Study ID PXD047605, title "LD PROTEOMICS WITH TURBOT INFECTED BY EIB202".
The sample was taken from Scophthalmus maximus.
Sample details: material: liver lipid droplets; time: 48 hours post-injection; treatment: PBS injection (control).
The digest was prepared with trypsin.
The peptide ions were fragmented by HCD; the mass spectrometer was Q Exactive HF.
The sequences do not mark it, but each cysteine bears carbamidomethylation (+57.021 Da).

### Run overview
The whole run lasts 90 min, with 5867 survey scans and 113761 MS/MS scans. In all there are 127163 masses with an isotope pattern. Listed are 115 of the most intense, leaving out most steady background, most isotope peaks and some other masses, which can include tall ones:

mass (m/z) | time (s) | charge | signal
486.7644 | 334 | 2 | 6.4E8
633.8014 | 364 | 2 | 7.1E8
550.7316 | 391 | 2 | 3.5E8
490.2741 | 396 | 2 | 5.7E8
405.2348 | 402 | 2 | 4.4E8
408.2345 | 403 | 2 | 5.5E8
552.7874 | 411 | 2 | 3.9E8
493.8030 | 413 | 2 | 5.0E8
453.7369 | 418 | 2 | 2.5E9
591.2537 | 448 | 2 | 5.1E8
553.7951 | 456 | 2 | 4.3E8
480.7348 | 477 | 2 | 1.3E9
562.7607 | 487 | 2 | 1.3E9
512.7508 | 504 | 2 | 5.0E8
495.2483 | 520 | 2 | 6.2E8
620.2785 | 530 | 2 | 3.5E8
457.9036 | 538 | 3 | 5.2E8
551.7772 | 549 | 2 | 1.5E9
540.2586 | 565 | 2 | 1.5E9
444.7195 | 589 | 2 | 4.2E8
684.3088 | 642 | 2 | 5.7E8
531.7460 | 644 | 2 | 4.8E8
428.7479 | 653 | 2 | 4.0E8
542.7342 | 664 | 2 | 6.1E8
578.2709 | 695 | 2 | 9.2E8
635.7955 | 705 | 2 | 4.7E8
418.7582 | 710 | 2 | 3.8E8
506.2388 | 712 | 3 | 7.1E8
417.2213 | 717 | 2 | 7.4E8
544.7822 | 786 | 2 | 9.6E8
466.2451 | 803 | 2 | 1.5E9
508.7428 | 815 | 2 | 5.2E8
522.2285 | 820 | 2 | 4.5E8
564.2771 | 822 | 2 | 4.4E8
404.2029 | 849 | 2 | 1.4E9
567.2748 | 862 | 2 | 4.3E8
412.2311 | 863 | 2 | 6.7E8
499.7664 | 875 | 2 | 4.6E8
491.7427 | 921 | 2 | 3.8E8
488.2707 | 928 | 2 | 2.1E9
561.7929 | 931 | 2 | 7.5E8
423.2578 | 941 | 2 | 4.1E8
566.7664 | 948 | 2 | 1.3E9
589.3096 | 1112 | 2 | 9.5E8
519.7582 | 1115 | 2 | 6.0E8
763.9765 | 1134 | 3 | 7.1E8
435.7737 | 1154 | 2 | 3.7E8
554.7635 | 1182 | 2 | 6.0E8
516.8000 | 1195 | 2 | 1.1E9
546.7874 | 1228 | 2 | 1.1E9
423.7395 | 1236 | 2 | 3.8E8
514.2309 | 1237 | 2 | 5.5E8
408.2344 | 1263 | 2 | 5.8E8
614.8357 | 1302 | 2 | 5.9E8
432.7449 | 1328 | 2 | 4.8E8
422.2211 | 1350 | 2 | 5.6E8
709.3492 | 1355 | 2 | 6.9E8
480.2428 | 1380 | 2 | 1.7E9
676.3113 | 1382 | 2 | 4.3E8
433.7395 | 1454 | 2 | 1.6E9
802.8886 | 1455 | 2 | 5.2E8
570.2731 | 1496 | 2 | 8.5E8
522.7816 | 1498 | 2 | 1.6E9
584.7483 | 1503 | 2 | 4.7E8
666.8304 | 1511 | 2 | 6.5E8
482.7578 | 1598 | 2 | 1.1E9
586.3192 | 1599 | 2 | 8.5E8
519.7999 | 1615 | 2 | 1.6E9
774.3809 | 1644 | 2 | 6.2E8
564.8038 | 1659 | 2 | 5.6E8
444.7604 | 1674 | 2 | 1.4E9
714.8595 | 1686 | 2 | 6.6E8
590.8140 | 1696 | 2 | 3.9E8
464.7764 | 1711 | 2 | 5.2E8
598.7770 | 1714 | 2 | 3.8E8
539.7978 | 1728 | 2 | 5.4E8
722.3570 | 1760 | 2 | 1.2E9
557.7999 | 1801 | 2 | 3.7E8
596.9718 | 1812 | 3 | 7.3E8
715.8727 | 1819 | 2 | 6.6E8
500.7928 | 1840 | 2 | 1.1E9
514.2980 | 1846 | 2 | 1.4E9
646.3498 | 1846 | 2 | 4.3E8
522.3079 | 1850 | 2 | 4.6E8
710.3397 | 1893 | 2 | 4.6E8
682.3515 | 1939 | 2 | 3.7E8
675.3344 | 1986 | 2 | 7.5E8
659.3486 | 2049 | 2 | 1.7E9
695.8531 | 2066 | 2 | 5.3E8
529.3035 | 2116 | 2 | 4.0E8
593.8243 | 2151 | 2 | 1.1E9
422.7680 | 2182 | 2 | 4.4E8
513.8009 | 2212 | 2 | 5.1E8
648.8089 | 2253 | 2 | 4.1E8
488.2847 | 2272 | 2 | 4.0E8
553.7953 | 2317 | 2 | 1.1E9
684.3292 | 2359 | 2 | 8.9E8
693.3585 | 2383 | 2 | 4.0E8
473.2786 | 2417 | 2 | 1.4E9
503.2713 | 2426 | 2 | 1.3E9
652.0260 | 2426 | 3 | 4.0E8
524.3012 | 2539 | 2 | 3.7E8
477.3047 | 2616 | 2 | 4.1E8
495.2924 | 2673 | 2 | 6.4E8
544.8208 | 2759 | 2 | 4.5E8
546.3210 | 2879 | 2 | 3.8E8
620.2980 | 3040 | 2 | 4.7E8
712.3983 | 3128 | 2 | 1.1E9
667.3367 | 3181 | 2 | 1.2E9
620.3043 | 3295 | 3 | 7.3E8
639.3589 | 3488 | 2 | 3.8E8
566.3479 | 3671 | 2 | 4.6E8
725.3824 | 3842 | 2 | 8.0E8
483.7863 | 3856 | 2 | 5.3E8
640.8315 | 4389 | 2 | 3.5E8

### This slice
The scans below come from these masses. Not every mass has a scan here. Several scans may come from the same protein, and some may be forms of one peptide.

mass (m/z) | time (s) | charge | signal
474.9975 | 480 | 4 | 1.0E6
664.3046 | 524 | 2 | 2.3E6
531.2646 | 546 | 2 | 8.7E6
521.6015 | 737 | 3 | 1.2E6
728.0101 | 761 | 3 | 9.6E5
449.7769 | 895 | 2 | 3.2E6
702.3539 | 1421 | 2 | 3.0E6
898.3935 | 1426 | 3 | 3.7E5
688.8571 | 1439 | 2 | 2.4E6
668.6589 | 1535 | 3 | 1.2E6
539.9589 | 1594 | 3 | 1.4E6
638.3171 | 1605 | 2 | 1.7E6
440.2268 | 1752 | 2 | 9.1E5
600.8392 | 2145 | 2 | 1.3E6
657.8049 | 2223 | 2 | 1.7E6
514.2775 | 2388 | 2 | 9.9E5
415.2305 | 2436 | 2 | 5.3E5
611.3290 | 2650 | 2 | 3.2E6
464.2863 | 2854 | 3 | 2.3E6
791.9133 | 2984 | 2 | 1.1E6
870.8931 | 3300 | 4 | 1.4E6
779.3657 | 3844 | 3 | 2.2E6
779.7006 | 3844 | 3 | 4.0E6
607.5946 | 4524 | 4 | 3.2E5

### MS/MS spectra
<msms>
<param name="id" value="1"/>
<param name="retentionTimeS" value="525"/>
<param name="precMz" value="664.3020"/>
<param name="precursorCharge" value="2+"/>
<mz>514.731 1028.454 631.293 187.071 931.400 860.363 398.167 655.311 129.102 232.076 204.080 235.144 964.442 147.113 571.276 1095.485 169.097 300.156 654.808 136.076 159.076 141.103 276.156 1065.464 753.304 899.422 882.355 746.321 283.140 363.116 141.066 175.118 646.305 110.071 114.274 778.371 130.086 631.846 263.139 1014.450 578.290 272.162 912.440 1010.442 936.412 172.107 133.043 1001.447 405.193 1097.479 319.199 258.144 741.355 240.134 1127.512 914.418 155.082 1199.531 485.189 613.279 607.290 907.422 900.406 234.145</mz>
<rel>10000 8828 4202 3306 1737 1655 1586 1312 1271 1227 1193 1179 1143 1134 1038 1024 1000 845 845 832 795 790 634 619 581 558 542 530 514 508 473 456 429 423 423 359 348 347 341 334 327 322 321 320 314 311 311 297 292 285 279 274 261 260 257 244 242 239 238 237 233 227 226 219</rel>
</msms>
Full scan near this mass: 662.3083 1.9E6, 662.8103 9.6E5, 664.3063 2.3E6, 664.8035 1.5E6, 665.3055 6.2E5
Peak annotations:
ion	m/z
y1	147.11
y2	276.16
y5	631.29
y6	746.32
y7	860.36
y8	931.40
y9	1028.45
y9++	514.73
y10++	571.28
b2	187.07
b3	300.16
y1-H2O	129.10
y1-NH3	130.09
y2-H2O	258.14
y5-H2O	613.28
y9-H2O	1010.44
a2	159.08
a3	272.16
int(PA-CO)	141.10
int(PA)	169.10
int(PAN)	283.14
int(PAND)	398.17
int(PEEE)	485.19
Suggested sequence: GEIPANDPEEEK 0.99
Source protein: Golgin B1 (F2P81_019065, A0A6A4SDU3)
Probable co-eluting peptide: QALDGTYSQSTR, charge 2, m/z 663.82; its peaks: y1 175.12, y5 578.29, y6 741.36, y8 899.42, b9 964.44, y9 1014.45

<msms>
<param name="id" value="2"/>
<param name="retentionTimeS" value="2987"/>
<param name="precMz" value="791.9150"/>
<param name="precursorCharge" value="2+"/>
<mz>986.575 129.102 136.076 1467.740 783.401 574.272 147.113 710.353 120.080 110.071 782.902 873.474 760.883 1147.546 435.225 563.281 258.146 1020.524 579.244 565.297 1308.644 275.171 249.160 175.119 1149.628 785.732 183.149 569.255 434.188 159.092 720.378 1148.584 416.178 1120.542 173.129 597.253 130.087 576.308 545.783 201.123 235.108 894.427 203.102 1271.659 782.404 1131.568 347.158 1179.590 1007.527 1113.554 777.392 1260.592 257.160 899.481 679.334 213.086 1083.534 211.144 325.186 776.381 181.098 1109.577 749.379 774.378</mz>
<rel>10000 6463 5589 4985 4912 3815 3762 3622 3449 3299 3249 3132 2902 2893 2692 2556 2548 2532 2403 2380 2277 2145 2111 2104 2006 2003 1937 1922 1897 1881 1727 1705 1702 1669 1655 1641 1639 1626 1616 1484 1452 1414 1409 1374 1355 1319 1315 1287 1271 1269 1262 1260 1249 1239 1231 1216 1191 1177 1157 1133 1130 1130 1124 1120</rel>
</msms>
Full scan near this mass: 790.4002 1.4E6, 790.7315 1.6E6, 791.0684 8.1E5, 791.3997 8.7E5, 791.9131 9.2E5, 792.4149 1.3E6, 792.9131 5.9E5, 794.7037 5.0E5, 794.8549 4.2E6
Peak annotations: no assignments
Suggested sequence: no reliable match

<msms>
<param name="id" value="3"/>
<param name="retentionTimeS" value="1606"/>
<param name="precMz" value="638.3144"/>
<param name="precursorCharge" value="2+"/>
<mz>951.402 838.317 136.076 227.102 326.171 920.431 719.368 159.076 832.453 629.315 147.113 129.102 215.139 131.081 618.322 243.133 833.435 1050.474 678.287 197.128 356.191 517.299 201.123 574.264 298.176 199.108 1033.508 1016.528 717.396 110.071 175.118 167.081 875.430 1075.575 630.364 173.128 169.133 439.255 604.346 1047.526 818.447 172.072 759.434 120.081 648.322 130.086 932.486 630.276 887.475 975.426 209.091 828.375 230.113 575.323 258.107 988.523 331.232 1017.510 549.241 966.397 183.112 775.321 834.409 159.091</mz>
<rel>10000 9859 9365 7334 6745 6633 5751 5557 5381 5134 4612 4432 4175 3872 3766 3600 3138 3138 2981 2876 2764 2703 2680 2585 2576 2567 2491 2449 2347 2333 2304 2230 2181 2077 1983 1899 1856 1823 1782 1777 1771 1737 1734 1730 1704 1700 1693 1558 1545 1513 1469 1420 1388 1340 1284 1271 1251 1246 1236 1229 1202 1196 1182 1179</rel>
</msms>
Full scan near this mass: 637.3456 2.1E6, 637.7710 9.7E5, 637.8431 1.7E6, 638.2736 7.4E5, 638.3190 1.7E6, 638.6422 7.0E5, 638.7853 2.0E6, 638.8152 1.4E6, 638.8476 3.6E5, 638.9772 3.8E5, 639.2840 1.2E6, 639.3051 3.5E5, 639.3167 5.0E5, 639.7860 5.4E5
Peak annotations:
ion	m/z
y1	147.11
y3	331.23
y5	517.30
y7	759.43
y8	887.48
y9	1016.53
y1-H2O	129.10
y1-NH3	130.09
precursor-H2O++	629.32
Suggested sequence: QMEQELGEALK 0.90
Source protein: Golgin B1 (F2P81_019065, A0A6A4SDU3)

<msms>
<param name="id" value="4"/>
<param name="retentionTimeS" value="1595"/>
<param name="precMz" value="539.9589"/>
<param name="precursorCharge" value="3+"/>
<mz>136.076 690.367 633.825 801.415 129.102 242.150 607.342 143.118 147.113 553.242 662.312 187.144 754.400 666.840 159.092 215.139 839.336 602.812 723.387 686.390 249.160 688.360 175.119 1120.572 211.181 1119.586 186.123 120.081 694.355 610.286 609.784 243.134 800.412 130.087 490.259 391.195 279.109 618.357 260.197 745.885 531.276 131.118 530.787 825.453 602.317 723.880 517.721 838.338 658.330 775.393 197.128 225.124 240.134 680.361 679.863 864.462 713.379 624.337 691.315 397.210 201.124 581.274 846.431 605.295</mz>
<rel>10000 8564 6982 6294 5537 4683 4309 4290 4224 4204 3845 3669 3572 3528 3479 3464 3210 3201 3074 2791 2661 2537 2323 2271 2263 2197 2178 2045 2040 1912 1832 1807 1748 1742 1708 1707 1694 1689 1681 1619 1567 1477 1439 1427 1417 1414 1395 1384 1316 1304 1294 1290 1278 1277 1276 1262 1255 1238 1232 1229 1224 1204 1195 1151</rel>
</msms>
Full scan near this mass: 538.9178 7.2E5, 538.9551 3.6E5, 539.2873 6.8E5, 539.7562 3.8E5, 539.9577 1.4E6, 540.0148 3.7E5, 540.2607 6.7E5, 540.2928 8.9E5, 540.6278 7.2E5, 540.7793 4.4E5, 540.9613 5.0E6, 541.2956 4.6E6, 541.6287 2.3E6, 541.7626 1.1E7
Peak annotations:
ion	m/z
y1	147.11
y3	397.21
y5	607.34
y9	1119.59
y10++	624.34
y11++	688.36
b2	243.13
b7	825.45
y1-H2O	129.10
y1-NH3	130.09
y11-NH3++	679.86
b2-H2O	225.12
b6-NH3	680.36
b10-NH3++	602.81
a2	215.14
int(PTQWPL)	723.39
imm(Y)	136.08
imm(W)	159.09
Suggested sequence: LEQKPTQWPLYSK 0.99
Source protein: Hyaluronidase (SMAX5B_002348, A0A2U9BFR0)

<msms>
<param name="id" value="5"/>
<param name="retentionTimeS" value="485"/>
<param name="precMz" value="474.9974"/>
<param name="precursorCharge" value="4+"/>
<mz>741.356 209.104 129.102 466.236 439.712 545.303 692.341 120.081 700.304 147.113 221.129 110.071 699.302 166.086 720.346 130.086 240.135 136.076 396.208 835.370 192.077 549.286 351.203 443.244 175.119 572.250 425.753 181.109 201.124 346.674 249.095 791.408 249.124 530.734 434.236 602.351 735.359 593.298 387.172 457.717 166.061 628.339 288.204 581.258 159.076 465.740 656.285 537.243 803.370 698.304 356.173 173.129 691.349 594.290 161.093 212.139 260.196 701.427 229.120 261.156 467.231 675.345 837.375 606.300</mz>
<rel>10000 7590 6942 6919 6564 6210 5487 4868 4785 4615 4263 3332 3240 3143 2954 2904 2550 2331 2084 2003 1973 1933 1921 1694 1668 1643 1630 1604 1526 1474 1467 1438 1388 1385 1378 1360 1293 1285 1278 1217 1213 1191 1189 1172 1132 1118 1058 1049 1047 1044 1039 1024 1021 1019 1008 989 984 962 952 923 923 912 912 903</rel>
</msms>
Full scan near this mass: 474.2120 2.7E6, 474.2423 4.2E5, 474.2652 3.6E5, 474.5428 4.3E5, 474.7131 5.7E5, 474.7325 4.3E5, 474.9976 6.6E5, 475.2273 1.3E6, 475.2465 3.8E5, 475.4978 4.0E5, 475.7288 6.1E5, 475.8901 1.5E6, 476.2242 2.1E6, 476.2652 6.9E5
Peak annotations:
ion	m/z
y1	147.11
y2	261.16
y5	602.35
y9++	549.29
y1-H2O	129.10
y1-NH3	130.09
imm(H)	110.07
Suggested sequence: DKDTQLVHKDDELVNK 0.90
Source protein: Golgin B1 (F2P81_019065, A0A6A4SDU3)
Probable co-eluting peptide: AHFQDGFK, charge 2, m/z 475.23; its peaks: b2 209.10, y3 351.20, b3 356.17, y5 594.29, y6 741.36

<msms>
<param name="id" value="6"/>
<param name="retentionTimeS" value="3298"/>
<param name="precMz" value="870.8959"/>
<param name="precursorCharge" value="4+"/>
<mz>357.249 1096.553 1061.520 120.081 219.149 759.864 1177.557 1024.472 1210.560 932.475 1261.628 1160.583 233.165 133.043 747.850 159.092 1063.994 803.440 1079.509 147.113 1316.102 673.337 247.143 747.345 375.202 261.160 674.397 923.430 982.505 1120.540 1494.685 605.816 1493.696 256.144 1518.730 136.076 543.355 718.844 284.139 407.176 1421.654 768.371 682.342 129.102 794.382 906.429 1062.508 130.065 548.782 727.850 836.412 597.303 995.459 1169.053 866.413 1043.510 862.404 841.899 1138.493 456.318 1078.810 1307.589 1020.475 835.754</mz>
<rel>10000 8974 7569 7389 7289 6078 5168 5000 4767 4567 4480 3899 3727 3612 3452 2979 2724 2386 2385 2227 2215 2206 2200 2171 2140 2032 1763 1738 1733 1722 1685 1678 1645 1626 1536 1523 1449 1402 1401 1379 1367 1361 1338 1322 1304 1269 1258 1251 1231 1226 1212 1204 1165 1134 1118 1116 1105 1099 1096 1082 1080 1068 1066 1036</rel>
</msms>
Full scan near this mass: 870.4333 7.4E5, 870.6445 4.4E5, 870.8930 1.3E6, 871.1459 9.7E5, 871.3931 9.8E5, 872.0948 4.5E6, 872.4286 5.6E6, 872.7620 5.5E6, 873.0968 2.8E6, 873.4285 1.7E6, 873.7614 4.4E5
Peak annotations:
ion	m/z
y1	147.11
y6	794.38
y7	923.43
y8	1024.47
y9	1210.56
y11	1493.70
y11++	747.35
y22++	1316.10
b2	247.14
b3	407.18
b9	906.43
y1-H2O	129.10
y22-NH3++	1307.59
a2	219.15
imm(F)	120.08
imm(C(cam))	133.04
imm(W)	159.09
y11++ 13C	747.85
Suggested sequence: VFCGSANLGETSVNHNNANPWWTEEFSHFK via the M+1 peak 0.85
Source protein: C2 domain protein (SMAX5B_005703, A0A2U9BQK8)

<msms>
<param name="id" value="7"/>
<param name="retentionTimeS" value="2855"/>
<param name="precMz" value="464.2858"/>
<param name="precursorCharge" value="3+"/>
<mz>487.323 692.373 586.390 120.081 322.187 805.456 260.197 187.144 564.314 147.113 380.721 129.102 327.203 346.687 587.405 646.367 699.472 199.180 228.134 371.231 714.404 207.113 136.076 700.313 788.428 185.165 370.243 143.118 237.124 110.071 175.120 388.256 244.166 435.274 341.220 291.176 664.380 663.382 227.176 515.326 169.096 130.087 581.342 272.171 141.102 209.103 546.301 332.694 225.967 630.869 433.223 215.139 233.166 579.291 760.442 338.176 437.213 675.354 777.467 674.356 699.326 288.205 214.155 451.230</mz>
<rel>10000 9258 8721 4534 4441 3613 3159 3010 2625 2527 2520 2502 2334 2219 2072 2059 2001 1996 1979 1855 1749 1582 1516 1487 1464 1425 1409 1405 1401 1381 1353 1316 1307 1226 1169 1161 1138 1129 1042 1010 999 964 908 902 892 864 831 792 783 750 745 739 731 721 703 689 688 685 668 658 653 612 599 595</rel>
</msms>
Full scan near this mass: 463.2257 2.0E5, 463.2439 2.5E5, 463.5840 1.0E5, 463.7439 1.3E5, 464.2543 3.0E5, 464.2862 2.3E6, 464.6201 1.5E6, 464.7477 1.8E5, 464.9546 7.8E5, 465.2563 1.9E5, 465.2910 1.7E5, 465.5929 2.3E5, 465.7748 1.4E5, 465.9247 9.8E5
Peak annotations:
ion	m/z
y1	147.11
y2	260.20
y3	388.26
y4	487.32
y4++	244.17
y5	586.39
y6	699.47
b3	322.19
b4	435.27
b5	564.31
b6	692.37
b6++	346.69
b7	805.46
y1-H2O	129.10
y1-NH3	130.09
y3-H2O	370.24
y3-NH3	371.23
y11-NH3++	630.87
b5-H2O	546.30
b6-H2O	674.36
b6-NH3++	338.18
b7-NH3	788.43
a6	664.38
a7	777.47
int(AH)	209.10
int(VQ)	228.13
int(VVQ)	327.20
int(QLV)	341.22
int(AHLE)	451.23
imm(H)	110.07
Suggested sequence: LAHLEQLVVQLK 0.99
Source protein: Golgin B1 (F2P81_019065, A0A6A4SDU3)

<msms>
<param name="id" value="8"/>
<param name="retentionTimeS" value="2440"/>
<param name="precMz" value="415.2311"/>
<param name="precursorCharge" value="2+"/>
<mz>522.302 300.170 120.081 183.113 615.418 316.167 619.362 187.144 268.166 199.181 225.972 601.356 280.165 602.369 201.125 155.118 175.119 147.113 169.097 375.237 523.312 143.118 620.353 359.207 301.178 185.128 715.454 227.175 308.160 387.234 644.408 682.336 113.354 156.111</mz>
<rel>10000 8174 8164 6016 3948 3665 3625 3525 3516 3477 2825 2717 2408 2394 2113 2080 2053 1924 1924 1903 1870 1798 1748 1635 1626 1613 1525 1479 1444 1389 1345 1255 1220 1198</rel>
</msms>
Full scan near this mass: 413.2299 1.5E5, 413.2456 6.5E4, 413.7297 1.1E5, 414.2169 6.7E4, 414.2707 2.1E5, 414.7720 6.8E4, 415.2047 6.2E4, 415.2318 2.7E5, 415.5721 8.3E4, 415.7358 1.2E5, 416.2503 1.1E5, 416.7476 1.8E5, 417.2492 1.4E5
Peak annotations: no assignments
Suggested sequence: unidentified

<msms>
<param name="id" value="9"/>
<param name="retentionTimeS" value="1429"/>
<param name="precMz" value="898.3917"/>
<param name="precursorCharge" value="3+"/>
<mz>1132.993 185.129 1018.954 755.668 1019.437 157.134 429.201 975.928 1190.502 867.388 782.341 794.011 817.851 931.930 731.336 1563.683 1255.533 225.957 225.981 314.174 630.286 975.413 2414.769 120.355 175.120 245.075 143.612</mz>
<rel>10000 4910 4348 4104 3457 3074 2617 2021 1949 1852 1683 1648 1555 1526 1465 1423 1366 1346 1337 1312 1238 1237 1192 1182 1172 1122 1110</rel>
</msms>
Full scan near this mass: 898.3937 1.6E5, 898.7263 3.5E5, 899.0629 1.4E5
Peak annotations:
ion	m/z
y1	175.12
y5	630.29
y6	731.34
y13	1563.68
y13++	782.34
y14++	817.85
y15++	867.39
y16++	931.93
y17++	975.41
y18++	1018.95
y20++	1132.99
y21++	1190.50
y21+++	794.01
b2	185.13
b3	314.17
b4	429.20
a2	157.13
Suggested sequence: LAEDPMSSEVASSETYHQTPDQDR 0.99
Source protein: Golgin B1 (F2P81_019065, A0A6A4SDU3)

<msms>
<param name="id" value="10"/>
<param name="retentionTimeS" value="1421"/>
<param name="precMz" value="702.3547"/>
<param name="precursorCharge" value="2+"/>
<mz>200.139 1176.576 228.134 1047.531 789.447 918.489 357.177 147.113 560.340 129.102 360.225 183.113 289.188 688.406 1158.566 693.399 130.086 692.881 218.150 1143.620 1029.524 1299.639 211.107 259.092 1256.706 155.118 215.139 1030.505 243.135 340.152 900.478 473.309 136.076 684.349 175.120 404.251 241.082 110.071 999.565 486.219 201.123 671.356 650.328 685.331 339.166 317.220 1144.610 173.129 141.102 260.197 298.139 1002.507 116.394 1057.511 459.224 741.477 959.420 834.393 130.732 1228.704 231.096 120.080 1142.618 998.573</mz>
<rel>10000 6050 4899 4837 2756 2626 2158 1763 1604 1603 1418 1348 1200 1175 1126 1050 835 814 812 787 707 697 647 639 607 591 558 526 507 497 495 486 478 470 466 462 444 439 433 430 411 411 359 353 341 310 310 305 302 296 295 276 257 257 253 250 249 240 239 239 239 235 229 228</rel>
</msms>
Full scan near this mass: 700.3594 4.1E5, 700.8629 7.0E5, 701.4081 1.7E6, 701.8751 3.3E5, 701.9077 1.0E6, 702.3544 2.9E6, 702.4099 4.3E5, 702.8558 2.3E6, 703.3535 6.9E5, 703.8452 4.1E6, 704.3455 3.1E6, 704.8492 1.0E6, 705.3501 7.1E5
Peak annotations:
ion	m/z
y1	147.11
y2	218.15
y3	289.19
y4	360.23
y5	473.31
y6	560.34
y7	688.41
y8	789.45
y9	918.49
y10	1047.53
y11	1176.58
b2	228.13
b3	357.18
b4	486.22
y1-H2O	129.10
y1-NH3	130.09
y2-NH3	201.12
y9-H2O	900.48
y10-H2O	1029.52
y10-NH3	1030.51
y11-H2O	1158.57
b2-NH3	211.11
b3-H2O	339.17
b3-NH3	340.15
a2	200.14
int(LE-CO)	215.14
int(ET)	231.10
int(EE-H2O)	241.08
int(LE)	243.14
int(EE)	259.09
Suggested sequence: NLEEETQSLAAAK 0.99
Source protein: Golgin B1 (F2P81_019065, A0A6A4SDU3)

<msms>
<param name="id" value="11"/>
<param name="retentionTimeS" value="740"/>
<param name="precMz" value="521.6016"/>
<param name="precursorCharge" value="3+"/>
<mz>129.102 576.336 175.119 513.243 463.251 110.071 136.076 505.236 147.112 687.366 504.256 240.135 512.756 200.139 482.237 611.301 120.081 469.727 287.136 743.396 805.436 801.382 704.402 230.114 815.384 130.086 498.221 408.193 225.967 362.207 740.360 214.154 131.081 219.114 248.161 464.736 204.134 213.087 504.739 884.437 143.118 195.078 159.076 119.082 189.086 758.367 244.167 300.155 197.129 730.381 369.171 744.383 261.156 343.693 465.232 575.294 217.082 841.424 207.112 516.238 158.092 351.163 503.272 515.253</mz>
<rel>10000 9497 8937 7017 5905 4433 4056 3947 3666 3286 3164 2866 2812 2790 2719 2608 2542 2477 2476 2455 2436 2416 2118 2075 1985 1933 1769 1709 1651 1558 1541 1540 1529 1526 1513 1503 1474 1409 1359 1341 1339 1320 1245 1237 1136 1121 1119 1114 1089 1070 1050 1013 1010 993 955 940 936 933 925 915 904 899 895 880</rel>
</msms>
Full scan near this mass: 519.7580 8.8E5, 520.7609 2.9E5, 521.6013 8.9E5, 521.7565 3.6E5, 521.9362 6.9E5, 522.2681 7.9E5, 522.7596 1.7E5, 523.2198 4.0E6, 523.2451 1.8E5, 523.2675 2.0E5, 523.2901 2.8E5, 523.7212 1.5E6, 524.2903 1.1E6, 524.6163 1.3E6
Peak annotations:
ion	m/z
y1	147.11
y2	248.16
y3	362.21
y4	463.25
y5	576.34
y6	704.40
y7	805.44
b4	516.24
b6	758.37
y1-H2O	129.10
y1-NH3	130.09
y6-NH3	687.37
y6-H2O++	343.69
b2-H2O	240.14
b3-H2O	369.17
b4-H2O	498.22
b5-H2O	611.30
b6-H2O	740.36
Suggested sequence: EKEELETQLTNTK 0.99
Source protein: Golgin B1 (F2P81_019065, A0A6A4SDU3)

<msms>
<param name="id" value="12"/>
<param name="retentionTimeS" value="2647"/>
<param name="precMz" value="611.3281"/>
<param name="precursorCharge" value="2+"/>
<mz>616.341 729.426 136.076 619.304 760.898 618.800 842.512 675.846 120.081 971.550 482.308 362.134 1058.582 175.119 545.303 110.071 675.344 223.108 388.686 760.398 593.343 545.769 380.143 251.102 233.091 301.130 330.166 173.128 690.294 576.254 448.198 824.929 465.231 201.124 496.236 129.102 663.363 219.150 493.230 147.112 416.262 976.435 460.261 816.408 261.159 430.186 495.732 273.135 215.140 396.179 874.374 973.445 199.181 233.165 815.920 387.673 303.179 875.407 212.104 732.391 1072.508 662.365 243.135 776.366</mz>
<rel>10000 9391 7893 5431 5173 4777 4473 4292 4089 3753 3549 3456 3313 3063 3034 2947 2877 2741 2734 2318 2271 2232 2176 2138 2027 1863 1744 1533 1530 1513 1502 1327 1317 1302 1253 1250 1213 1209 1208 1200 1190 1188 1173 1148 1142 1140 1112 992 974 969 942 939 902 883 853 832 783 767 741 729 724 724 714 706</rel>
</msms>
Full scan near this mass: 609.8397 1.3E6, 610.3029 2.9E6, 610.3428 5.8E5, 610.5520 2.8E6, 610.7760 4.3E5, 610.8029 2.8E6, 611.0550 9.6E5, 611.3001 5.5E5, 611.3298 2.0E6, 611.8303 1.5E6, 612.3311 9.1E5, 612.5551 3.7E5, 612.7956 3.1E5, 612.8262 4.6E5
Peak annotations:
ion	m/z
y1	175.12
y2	303.18
y3	416.26
y4	545.30
y5	616.34
y6	729.43
y7	842.51
y8	971.55
y9	1058.58
b2	251.10
b3	380.14
b4	493.23
b2-H2O	233.09
b3-H2O	362.13
a2	223.11
a4	465.23
int(EL-CO)	215.14
int(EL)	243.14
int(SEL)	330.17
imm(Y)	136.08
Suggested sequence: YSELLAELQR 0.99
Source protein: Golgin B1 (F2P81_019065, A0A6A4SDU3)

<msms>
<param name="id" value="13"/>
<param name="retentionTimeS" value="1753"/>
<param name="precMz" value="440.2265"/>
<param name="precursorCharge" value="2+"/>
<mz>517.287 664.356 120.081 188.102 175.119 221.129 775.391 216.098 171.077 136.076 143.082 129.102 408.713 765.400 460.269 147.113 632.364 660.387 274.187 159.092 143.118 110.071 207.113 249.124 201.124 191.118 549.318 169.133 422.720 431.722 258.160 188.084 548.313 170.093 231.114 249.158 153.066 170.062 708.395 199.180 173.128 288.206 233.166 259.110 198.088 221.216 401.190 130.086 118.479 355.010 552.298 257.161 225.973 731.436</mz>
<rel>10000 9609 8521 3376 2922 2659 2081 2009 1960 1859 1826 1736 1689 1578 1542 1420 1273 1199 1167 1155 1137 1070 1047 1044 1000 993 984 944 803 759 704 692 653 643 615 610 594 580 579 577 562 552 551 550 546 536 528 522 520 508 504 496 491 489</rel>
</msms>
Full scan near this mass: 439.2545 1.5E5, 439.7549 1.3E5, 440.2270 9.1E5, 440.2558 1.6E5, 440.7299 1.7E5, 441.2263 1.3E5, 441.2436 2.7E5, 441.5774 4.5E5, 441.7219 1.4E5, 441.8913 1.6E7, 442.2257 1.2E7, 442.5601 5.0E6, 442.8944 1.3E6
Peak annotations:
ion	m/z
y1	175.12
y2	274.19
y3	460.27
y4	517.29
y5	664.36
y6	765.40
b2	216.10
y2-NH3	257.16
b2-H2O	198.09
a2	188.10
int(TF-CO)	221.13
int(TF-H2O)	231.11
int(TF)	249.12
imm(F)	120.08
imm(W)	159.09
Suggested sequence: NTFGWVR 0.99
Source protein: Zinc transporter 1 (F2P81_024299, A0A6A4RTN5)

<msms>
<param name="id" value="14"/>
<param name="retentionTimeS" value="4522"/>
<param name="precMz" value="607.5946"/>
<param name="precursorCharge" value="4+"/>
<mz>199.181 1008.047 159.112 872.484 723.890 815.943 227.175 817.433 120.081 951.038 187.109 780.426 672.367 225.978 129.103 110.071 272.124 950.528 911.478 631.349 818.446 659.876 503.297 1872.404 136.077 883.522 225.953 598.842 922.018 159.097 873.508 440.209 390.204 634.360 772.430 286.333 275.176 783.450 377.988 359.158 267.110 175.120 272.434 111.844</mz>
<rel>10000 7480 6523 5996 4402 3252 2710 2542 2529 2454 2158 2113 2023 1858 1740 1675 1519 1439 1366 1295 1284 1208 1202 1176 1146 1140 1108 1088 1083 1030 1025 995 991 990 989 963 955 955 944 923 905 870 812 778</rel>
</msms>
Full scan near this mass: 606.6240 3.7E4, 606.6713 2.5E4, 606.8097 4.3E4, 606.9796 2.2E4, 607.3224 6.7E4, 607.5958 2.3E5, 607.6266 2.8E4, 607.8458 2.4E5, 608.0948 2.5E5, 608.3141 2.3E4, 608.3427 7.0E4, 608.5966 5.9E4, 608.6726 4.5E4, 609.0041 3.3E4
Peak annotations:
ion	m/z
y1	175.12
y4	390.20
y5	503.30
y6	631.35
y7	817.43
y12++	723.89
y13++	780.43
y14++	815.94
y15++	872.48
y16++	922.02
y17++	950.53
y18++	1008.05
y18+++	672.37
b2	227.18
a2	199.18
int(SV-CO)	159.11
int(SV)	187.11
int(HE)	267.11
int(VDG)	272.12
int(SVDG)	359.16
imm(H)	110.07
y17++ 13C	951.04
Suggested sequence: LLSVDGVLAIHELHIWQLAGSR 0.99
Source protein: Zinc transporter 1 (F2P81_024299, A0A6A4RTN5)

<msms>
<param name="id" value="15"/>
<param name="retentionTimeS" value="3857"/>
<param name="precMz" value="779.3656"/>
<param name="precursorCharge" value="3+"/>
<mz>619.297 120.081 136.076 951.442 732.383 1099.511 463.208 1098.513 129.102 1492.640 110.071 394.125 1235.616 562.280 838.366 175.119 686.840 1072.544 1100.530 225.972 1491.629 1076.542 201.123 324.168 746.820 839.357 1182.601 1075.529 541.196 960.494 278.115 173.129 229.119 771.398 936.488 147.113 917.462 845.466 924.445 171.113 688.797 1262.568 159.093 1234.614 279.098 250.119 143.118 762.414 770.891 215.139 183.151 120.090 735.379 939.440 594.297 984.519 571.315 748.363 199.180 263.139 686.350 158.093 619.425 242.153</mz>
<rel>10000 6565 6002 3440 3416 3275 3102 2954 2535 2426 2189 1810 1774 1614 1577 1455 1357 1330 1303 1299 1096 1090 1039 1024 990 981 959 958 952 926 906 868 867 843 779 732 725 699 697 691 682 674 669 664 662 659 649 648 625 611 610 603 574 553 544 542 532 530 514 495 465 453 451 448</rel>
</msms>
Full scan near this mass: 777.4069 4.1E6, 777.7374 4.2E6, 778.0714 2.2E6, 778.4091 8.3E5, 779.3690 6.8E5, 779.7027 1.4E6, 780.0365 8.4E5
Peak annotations:
ion	m/z
y1	175.12
y3	463.21
y4	562.28
y5	619.30
y6	732.38
y7	845.47
y8	960.49
y9	1075.53
b7	838.37
b8	951.44
b9	1098.51
b11++	688.80
b12	1491.63
y1-NH3	158.09
a2	215.14
int(LG-CO)	143.12
int(LG)	171.11
int(EV-CO)	201.12
int(EV)	229.12
int(YD)	279.10
int(YDD)	394.13
int(FYDD)	541.20
imm(H)	110.07
imm(F)	120.08
imm(Y)	136.08
y9 13C	1076.54
b9 13C	1099.51
Suggested sequence: LEVHDEDIFYDDLLGVCQR 0.99
Source protein: C2 domain protein (SMAX5B_005703, A0A2U9BQK8)

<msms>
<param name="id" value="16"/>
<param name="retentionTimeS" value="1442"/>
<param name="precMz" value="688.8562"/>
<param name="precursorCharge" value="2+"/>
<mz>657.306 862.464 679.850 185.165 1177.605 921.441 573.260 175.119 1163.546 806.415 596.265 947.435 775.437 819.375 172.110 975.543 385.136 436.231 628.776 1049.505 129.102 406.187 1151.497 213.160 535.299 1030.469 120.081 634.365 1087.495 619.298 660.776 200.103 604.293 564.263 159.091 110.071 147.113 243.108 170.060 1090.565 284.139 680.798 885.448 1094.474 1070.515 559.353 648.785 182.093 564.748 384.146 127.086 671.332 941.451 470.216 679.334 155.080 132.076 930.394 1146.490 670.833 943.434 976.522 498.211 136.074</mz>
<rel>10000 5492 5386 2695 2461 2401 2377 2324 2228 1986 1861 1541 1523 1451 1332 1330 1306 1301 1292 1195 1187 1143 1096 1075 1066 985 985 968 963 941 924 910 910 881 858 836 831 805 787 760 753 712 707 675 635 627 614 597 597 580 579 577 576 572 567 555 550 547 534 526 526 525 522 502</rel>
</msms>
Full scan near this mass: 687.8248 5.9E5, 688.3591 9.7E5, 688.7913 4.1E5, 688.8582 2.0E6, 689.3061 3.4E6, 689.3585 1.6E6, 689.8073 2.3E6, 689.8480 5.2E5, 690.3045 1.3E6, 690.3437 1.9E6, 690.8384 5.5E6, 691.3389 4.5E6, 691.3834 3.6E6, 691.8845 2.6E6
Peak annotations:
ion	m/z
y1	175.12
y5	559.35
y7	775.44
y8	862.46
y9	975.54
y10	1090.57
y11	1177.61
b2	200.10
b2-H2O	182.09
b4-H2O	384.15
b4-NH3	385.14
b5-NH3	498.21
a2	172.11
precursor-H2O++	679.85
Suggested sequence: QASDISSETAVLR 0.99
Source protein: Golgin B1 (F2P81_019065, A0A6A4SDU3)

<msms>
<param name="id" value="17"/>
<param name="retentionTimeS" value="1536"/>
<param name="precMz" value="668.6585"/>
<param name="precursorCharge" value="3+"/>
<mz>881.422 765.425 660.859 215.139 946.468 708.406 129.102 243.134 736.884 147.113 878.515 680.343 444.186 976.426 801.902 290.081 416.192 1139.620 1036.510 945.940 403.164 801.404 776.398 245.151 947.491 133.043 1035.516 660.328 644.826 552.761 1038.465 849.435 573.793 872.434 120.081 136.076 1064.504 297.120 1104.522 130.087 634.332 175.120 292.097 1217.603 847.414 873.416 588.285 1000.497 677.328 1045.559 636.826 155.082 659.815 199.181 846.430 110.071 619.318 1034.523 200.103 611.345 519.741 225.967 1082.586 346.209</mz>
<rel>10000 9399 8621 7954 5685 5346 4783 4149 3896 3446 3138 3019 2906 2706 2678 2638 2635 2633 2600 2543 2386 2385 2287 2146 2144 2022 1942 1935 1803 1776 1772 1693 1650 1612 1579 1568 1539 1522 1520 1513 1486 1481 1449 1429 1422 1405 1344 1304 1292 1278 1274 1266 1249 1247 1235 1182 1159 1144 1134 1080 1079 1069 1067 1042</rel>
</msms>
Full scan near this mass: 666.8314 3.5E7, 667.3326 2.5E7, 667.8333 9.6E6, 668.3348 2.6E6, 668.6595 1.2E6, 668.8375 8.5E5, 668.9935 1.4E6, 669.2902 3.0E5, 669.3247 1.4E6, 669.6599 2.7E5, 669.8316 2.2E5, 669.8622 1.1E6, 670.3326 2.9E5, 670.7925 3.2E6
Peak annotations:
ion	m/z
y1	147.11
y3	346.21
y8	976.43
y9	1104.52
y9++	552.76
y10	1217.60
y11++	644.83
y12++	680.34
y13++	736.88
y14++	801.40
y15++	881.42
y16++	945.94
b2	243.13
b3	403.16
y1-H2O	129.10
y1-NH3	130.09
a2	215.14
imm(C(cam))	133.04
y14++ 13C	801.90
Suggested sequence: LECELAALKEEQEDAQK 0.99
Source protein: Golgin B1 (F2P81_019065, A0A6A4SDU3)

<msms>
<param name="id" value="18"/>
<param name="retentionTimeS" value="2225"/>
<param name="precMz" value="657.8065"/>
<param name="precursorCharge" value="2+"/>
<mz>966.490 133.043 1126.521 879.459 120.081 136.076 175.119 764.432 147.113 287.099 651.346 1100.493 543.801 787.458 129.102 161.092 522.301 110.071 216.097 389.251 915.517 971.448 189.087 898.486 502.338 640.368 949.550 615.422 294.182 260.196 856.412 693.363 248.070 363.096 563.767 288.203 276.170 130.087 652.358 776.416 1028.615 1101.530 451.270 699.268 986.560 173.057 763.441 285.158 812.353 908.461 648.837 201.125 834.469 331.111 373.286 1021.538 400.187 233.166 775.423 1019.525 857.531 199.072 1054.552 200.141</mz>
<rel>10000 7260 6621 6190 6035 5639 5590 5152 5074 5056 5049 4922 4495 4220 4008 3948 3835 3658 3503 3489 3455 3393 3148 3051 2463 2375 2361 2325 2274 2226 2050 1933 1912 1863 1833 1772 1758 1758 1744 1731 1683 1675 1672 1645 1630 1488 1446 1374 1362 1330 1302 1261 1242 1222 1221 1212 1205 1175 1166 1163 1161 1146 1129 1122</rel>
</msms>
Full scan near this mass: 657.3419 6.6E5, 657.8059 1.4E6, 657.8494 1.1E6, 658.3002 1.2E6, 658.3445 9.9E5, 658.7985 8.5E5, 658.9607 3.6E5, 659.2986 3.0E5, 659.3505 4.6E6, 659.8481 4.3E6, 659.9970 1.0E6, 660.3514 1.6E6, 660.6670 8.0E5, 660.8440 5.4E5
Peak annotations:
ion	m/z
y1	175.12
y2	288.20
y3	451.27
y4	522.30
y5	651.35
y6	764.43
y7	879.46
y8	966.49
y9	1126.52
y9++	563.77
b2	189.09
b3-H2O	331.11
a2	161.09
int(CSD)	363.10
imm(C(cam))	133.04
imm(Y)	136.08
Suggested sequence: TSCSDLEAYLR 0.99
Source protein: Hyaluronidase (SMAX5B_002348, A0A2U9BFR0)

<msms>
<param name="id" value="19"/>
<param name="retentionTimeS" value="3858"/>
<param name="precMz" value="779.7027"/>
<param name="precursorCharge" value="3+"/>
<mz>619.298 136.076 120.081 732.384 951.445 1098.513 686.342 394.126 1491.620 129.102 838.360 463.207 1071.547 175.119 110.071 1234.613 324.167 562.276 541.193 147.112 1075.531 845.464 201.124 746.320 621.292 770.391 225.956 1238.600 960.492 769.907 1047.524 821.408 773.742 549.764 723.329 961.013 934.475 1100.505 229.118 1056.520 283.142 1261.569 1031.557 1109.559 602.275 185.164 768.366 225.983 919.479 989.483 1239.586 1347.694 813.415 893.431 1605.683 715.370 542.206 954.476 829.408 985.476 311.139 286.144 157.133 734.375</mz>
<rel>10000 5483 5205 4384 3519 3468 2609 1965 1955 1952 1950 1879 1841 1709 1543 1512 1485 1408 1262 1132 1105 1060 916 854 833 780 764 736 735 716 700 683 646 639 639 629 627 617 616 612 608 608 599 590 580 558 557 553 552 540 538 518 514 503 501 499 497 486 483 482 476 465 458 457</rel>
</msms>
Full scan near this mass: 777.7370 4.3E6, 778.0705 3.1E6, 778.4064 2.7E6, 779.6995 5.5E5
Peak annotations:
ion	m/z
y1	175.12
y3	463.21
y4	562.28
y5	619.30
y6	732.38
y7	845.46
y8	960.49
y9	1075.53
y10	1238.60
b6	723.33
b7	838.36
b8	951.45
b9	1098.51
b9++	549.76
b10	1261.57
b12	1491.62
b12++	746.32
y5-NH3	602.28
int(EV-CO)	201.12
int(EV)	229.12
int(FY-CO)	283.14
int(FY)	311.14
int(YDD)	394.13
int(FYDD)	541.19
imm(H)	110.07
imm(F)	120.08
imm(Y)	136.08
Suggested sequence: LEVHDEDIFYDDLLGVCQR via the M+1 peak 0.99
Source protein: C2 domain protein (SMAX5B_005703, A0A2U9BQK8)

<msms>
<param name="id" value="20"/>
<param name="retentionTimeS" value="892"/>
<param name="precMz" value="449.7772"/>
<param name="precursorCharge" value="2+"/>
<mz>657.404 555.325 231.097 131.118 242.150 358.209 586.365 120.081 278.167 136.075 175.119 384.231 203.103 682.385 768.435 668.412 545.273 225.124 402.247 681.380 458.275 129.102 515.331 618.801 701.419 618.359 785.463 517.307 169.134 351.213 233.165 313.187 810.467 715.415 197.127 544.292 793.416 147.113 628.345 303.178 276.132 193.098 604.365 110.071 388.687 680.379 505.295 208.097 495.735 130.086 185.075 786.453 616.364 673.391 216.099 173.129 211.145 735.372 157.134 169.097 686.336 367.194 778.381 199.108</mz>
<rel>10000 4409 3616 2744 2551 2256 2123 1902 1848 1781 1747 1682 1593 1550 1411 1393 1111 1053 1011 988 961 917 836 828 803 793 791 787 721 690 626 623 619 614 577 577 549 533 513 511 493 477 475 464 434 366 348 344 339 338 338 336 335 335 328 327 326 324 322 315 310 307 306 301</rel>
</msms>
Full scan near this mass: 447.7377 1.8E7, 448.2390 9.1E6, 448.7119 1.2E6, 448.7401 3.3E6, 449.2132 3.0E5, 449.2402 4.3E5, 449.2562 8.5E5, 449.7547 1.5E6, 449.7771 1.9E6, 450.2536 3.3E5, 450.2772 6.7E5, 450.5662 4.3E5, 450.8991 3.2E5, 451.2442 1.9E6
Peak annotations:
ion	m/z
y1	175.12
y2	303.18
y3	402.25
y4	515.33
y5	586.37
y6	657.40
y7	785.46
b2	242.15
b3	313.19
y7-NH3	768.44
b2-NH3	225.12
b4-NH3	367.19
Suggested sequence: LQAALVQR 0.99
Source protein: Golgin B1 (F2P81_019065, A0A6A4SDU3)

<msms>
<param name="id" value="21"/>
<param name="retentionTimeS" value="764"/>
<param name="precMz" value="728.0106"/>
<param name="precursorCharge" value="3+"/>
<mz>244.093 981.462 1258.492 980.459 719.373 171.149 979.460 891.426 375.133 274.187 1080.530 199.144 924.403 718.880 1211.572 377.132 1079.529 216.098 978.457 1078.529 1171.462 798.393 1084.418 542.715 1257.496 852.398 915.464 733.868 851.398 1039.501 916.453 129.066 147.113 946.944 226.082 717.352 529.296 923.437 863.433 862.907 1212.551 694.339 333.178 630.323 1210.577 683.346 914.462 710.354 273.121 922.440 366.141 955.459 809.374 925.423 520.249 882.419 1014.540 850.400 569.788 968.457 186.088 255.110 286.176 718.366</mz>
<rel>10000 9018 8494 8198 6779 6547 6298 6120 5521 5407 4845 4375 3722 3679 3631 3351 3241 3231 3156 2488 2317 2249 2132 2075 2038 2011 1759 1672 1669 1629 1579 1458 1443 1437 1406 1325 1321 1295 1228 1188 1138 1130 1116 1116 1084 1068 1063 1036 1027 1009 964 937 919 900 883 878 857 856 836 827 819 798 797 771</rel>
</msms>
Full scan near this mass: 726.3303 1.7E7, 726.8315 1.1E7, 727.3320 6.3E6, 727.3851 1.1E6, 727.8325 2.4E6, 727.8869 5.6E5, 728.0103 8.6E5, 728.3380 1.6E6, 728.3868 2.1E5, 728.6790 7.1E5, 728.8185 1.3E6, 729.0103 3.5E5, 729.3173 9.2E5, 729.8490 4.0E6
Peak annotations:
ion	m/z
y2	274.19
y6	630.32
y7	717.35
y9	968.46
y10	1039.50
y10++	520.25
y11++	569.79
y13++	683.35
y14++	733.87
y15++	798.39
y16++	862.91
y17++	891.43
y18++	955.46
b2	129.07
b3	186.09
b4	273.12
y17-H2O++	882.42
y18-NH3++	946.94
b4-H2O	255.11
Suggested sequence: GAGSQGEETNLVANHSSPGDVR 0.99
Source protein: Zinc transporter 1 (F2P81_024299, A0A6A4RTN5)

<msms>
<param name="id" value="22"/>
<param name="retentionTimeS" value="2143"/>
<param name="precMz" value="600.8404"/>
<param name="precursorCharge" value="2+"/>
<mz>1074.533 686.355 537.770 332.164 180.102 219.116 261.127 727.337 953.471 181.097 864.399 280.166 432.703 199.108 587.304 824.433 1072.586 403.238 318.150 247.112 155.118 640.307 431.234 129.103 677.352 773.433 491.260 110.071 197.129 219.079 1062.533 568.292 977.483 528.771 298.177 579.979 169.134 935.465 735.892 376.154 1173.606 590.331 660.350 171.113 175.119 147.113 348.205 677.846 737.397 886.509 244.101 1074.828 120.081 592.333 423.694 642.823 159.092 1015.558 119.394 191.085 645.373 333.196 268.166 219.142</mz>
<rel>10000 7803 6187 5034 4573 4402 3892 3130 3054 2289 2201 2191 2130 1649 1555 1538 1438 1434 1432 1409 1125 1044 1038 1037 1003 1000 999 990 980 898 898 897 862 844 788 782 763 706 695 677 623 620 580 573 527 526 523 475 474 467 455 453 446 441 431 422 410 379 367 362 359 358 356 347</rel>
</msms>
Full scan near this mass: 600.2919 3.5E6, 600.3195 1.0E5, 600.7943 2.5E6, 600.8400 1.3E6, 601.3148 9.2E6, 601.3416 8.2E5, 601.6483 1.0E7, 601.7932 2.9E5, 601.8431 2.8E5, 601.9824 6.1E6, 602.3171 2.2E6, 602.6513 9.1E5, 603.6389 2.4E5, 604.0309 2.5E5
Peak annotations:
ion	m/z
y1	175.12
y5	660.35
y6	773.43
y7	886.51
y8	1015.56
y9	1072.59
b6-NH3++	298.18
precursor-NH3++	592.33
imm(W)	159.09
Suggested sequence: KGEILAEVWR 0.90
Source protein: Golgin B1 (F2P81_019065, A0A6A4SDU3)
Probable co-eluting peptide: IM(ox)AVPTVPLHSSGFSSR, charge 3, m/z 601.31; its peaks: b2 261.13, b3 332.16, b4 431.23, y6 640.31, y7 727.34, y8 864.40, y9 977.48, y10 1074.53, y11 1173.61

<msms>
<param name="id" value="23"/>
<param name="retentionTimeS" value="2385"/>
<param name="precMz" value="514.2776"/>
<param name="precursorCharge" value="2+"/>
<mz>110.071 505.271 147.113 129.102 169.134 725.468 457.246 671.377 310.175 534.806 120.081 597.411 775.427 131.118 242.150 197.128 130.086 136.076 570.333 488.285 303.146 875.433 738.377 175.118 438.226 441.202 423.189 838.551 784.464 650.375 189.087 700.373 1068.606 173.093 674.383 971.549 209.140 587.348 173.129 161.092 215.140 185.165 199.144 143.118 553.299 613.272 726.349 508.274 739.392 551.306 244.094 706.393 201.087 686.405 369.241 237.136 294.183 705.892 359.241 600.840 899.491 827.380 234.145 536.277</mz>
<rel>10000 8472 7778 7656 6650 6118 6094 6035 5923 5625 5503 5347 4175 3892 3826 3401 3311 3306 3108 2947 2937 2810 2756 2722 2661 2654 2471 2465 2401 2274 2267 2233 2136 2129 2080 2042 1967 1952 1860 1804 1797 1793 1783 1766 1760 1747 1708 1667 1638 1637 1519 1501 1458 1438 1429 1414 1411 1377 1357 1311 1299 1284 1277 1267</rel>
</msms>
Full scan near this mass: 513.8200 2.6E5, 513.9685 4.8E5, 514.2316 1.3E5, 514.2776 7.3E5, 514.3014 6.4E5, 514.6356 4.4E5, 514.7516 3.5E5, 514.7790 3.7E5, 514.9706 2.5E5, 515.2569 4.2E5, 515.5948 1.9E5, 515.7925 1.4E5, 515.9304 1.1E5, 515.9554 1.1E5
Peak annotations:
ion	m/z
y1	147.11
y2	310.18
y3	457.25
y4	570.33
y5	671.38
y6	784.46
y7	899.49
b2	244.09
y1-H2O	129.10
y1-NH3	130.09
b4-NH3	441.20
b5-H2O	553.30
b6-H2O	700.37
precursor-H2O++	505.27
imm(F)	120.08
imm(Y)	136.08
Suggested sequence: QDLTIFYK 0.99
Source protein: Hyaluronidase (SMAX5B_002348, A0A2U9BFR0)

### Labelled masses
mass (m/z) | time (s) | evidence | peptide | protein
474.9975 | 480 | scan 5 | DKDTQLVHKDDELVNK | Golgin B1 (A0A6A4SDU3)
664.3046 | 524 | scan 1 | GEIPANDPEEEK | Golgin B1 (A0A6A4SDU3)
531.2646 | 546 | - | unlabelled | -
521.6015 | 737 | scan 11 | EKEELETQLTNTK | Golgin B1 (A0A6A4SDU3)
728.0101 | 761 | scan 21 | GAGSQGEETNLVANHSSPGDVR | Zinc transporter 1 (A0A6A4RTN5)
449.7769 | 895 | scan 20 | LQAALVQR | Golgin B1 (A0A6A4SDU3)
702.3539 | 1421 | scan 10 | NLEEETQSLAAAK | Golgin B1 (A0A6A4SDU3)
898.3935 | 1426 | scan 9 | LAEDPMSSEVASSETYHQTPDQDR | Golgin B1 (A0A6A4SDU3)
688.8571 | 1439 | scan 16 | QASDISSETAVLR | Golgin B1 (A0A6A4SDU3)
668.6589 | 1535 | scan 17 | LECELAALKEEQEDAQK | Golgin B1 (A0A6A4SDU3)
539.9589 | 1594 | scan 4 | LEQKPTQWPLYSK | Hyaluronidase (A0A2U9BFR0)
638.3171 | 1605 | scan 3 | QMEQELGEALK | Golgin B1 (A0A6A4SDU3)
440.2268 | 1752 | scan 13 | NTFGWVR | Zinc transporter 1 (A0A6A4RTN5)
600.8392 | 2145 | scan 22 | KGEILAEVWR | Golgin B1 (A0A6A4SDU3)
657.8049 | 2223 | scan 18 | TSCSDLEAYLR | Hyaluronidase (A0A2U9BFR0)
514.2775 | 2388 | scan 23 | QDLTIFYK | Hyaluronidase (A0A2U9BFR0)
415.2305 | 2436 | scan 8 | unlabelled | -
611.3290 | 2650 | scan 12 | YSELLAELQR | Golgin B1 (A0A6A4SDU3)
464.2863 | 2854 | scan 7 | LAHLEQLVVQLK | Golgin B1 (A0A6A4SDU3)
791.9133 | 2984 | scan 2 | unlabelled | -
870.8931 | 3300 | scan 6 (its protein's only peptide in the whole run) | VFCGSANLGETSVNHNNANPWWTEEFSHFK via the M+1 peak | C2 domain protein (A0A2U9BQK8) (rests on one peptide)
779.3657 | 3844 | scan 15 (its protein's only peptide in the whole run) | LEVHDEDIFYDDLLGVCQR | C2 domain protein (A0A2U9BQK8) (rests on one peptide)
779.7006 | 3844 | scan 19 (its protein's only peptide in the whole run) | LEVHDEDIFYDDLLGVCQR via the M+1 peak | C2 domain protein (A0A2U9BQK8) (rests on one peptide)
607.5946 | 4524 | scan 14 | LLSVDGVLAIHELHIWQLAGSR | Zinc transporter 1 (A0A6A4RTN5)

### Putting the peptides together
- Scans 1, 3, 5, 7, 9, 10, 11, 12, 16, 17, 20 and 22: 12 peptides of Golgin B1 (F2P81_019065, A0A6A4SDU3). These scans cover residues 82-93, 98-113, 300-310, 433-459, 608-631, 799-808, 822-834, 1042-1054, 1057-1064, 1090-1101 and 1160-1172 of its 3338 residues.
- Scans 4, 18 and 23: 3 peptides of Hyaluronidase (SMAX5B_002348, A0A2U9BFR0). These scans cover residues 25-37, 77-84 and 341-351 of its 850 residues.
- Scans 6, 15 and 19: 2 peptides of C2 domain protein (SMAX5B_005703, A0A2U9BQK8). These scans cover residues 51-80 and 89-107 of its 134 residues.
- Scans 13, 14 and 21: 3 peptides of Zinc transporter 1 (F2P81_024299, A0A6A4RTN5). These scans cover residues 69-75, 157-178 and 330-351 of its 493 residues.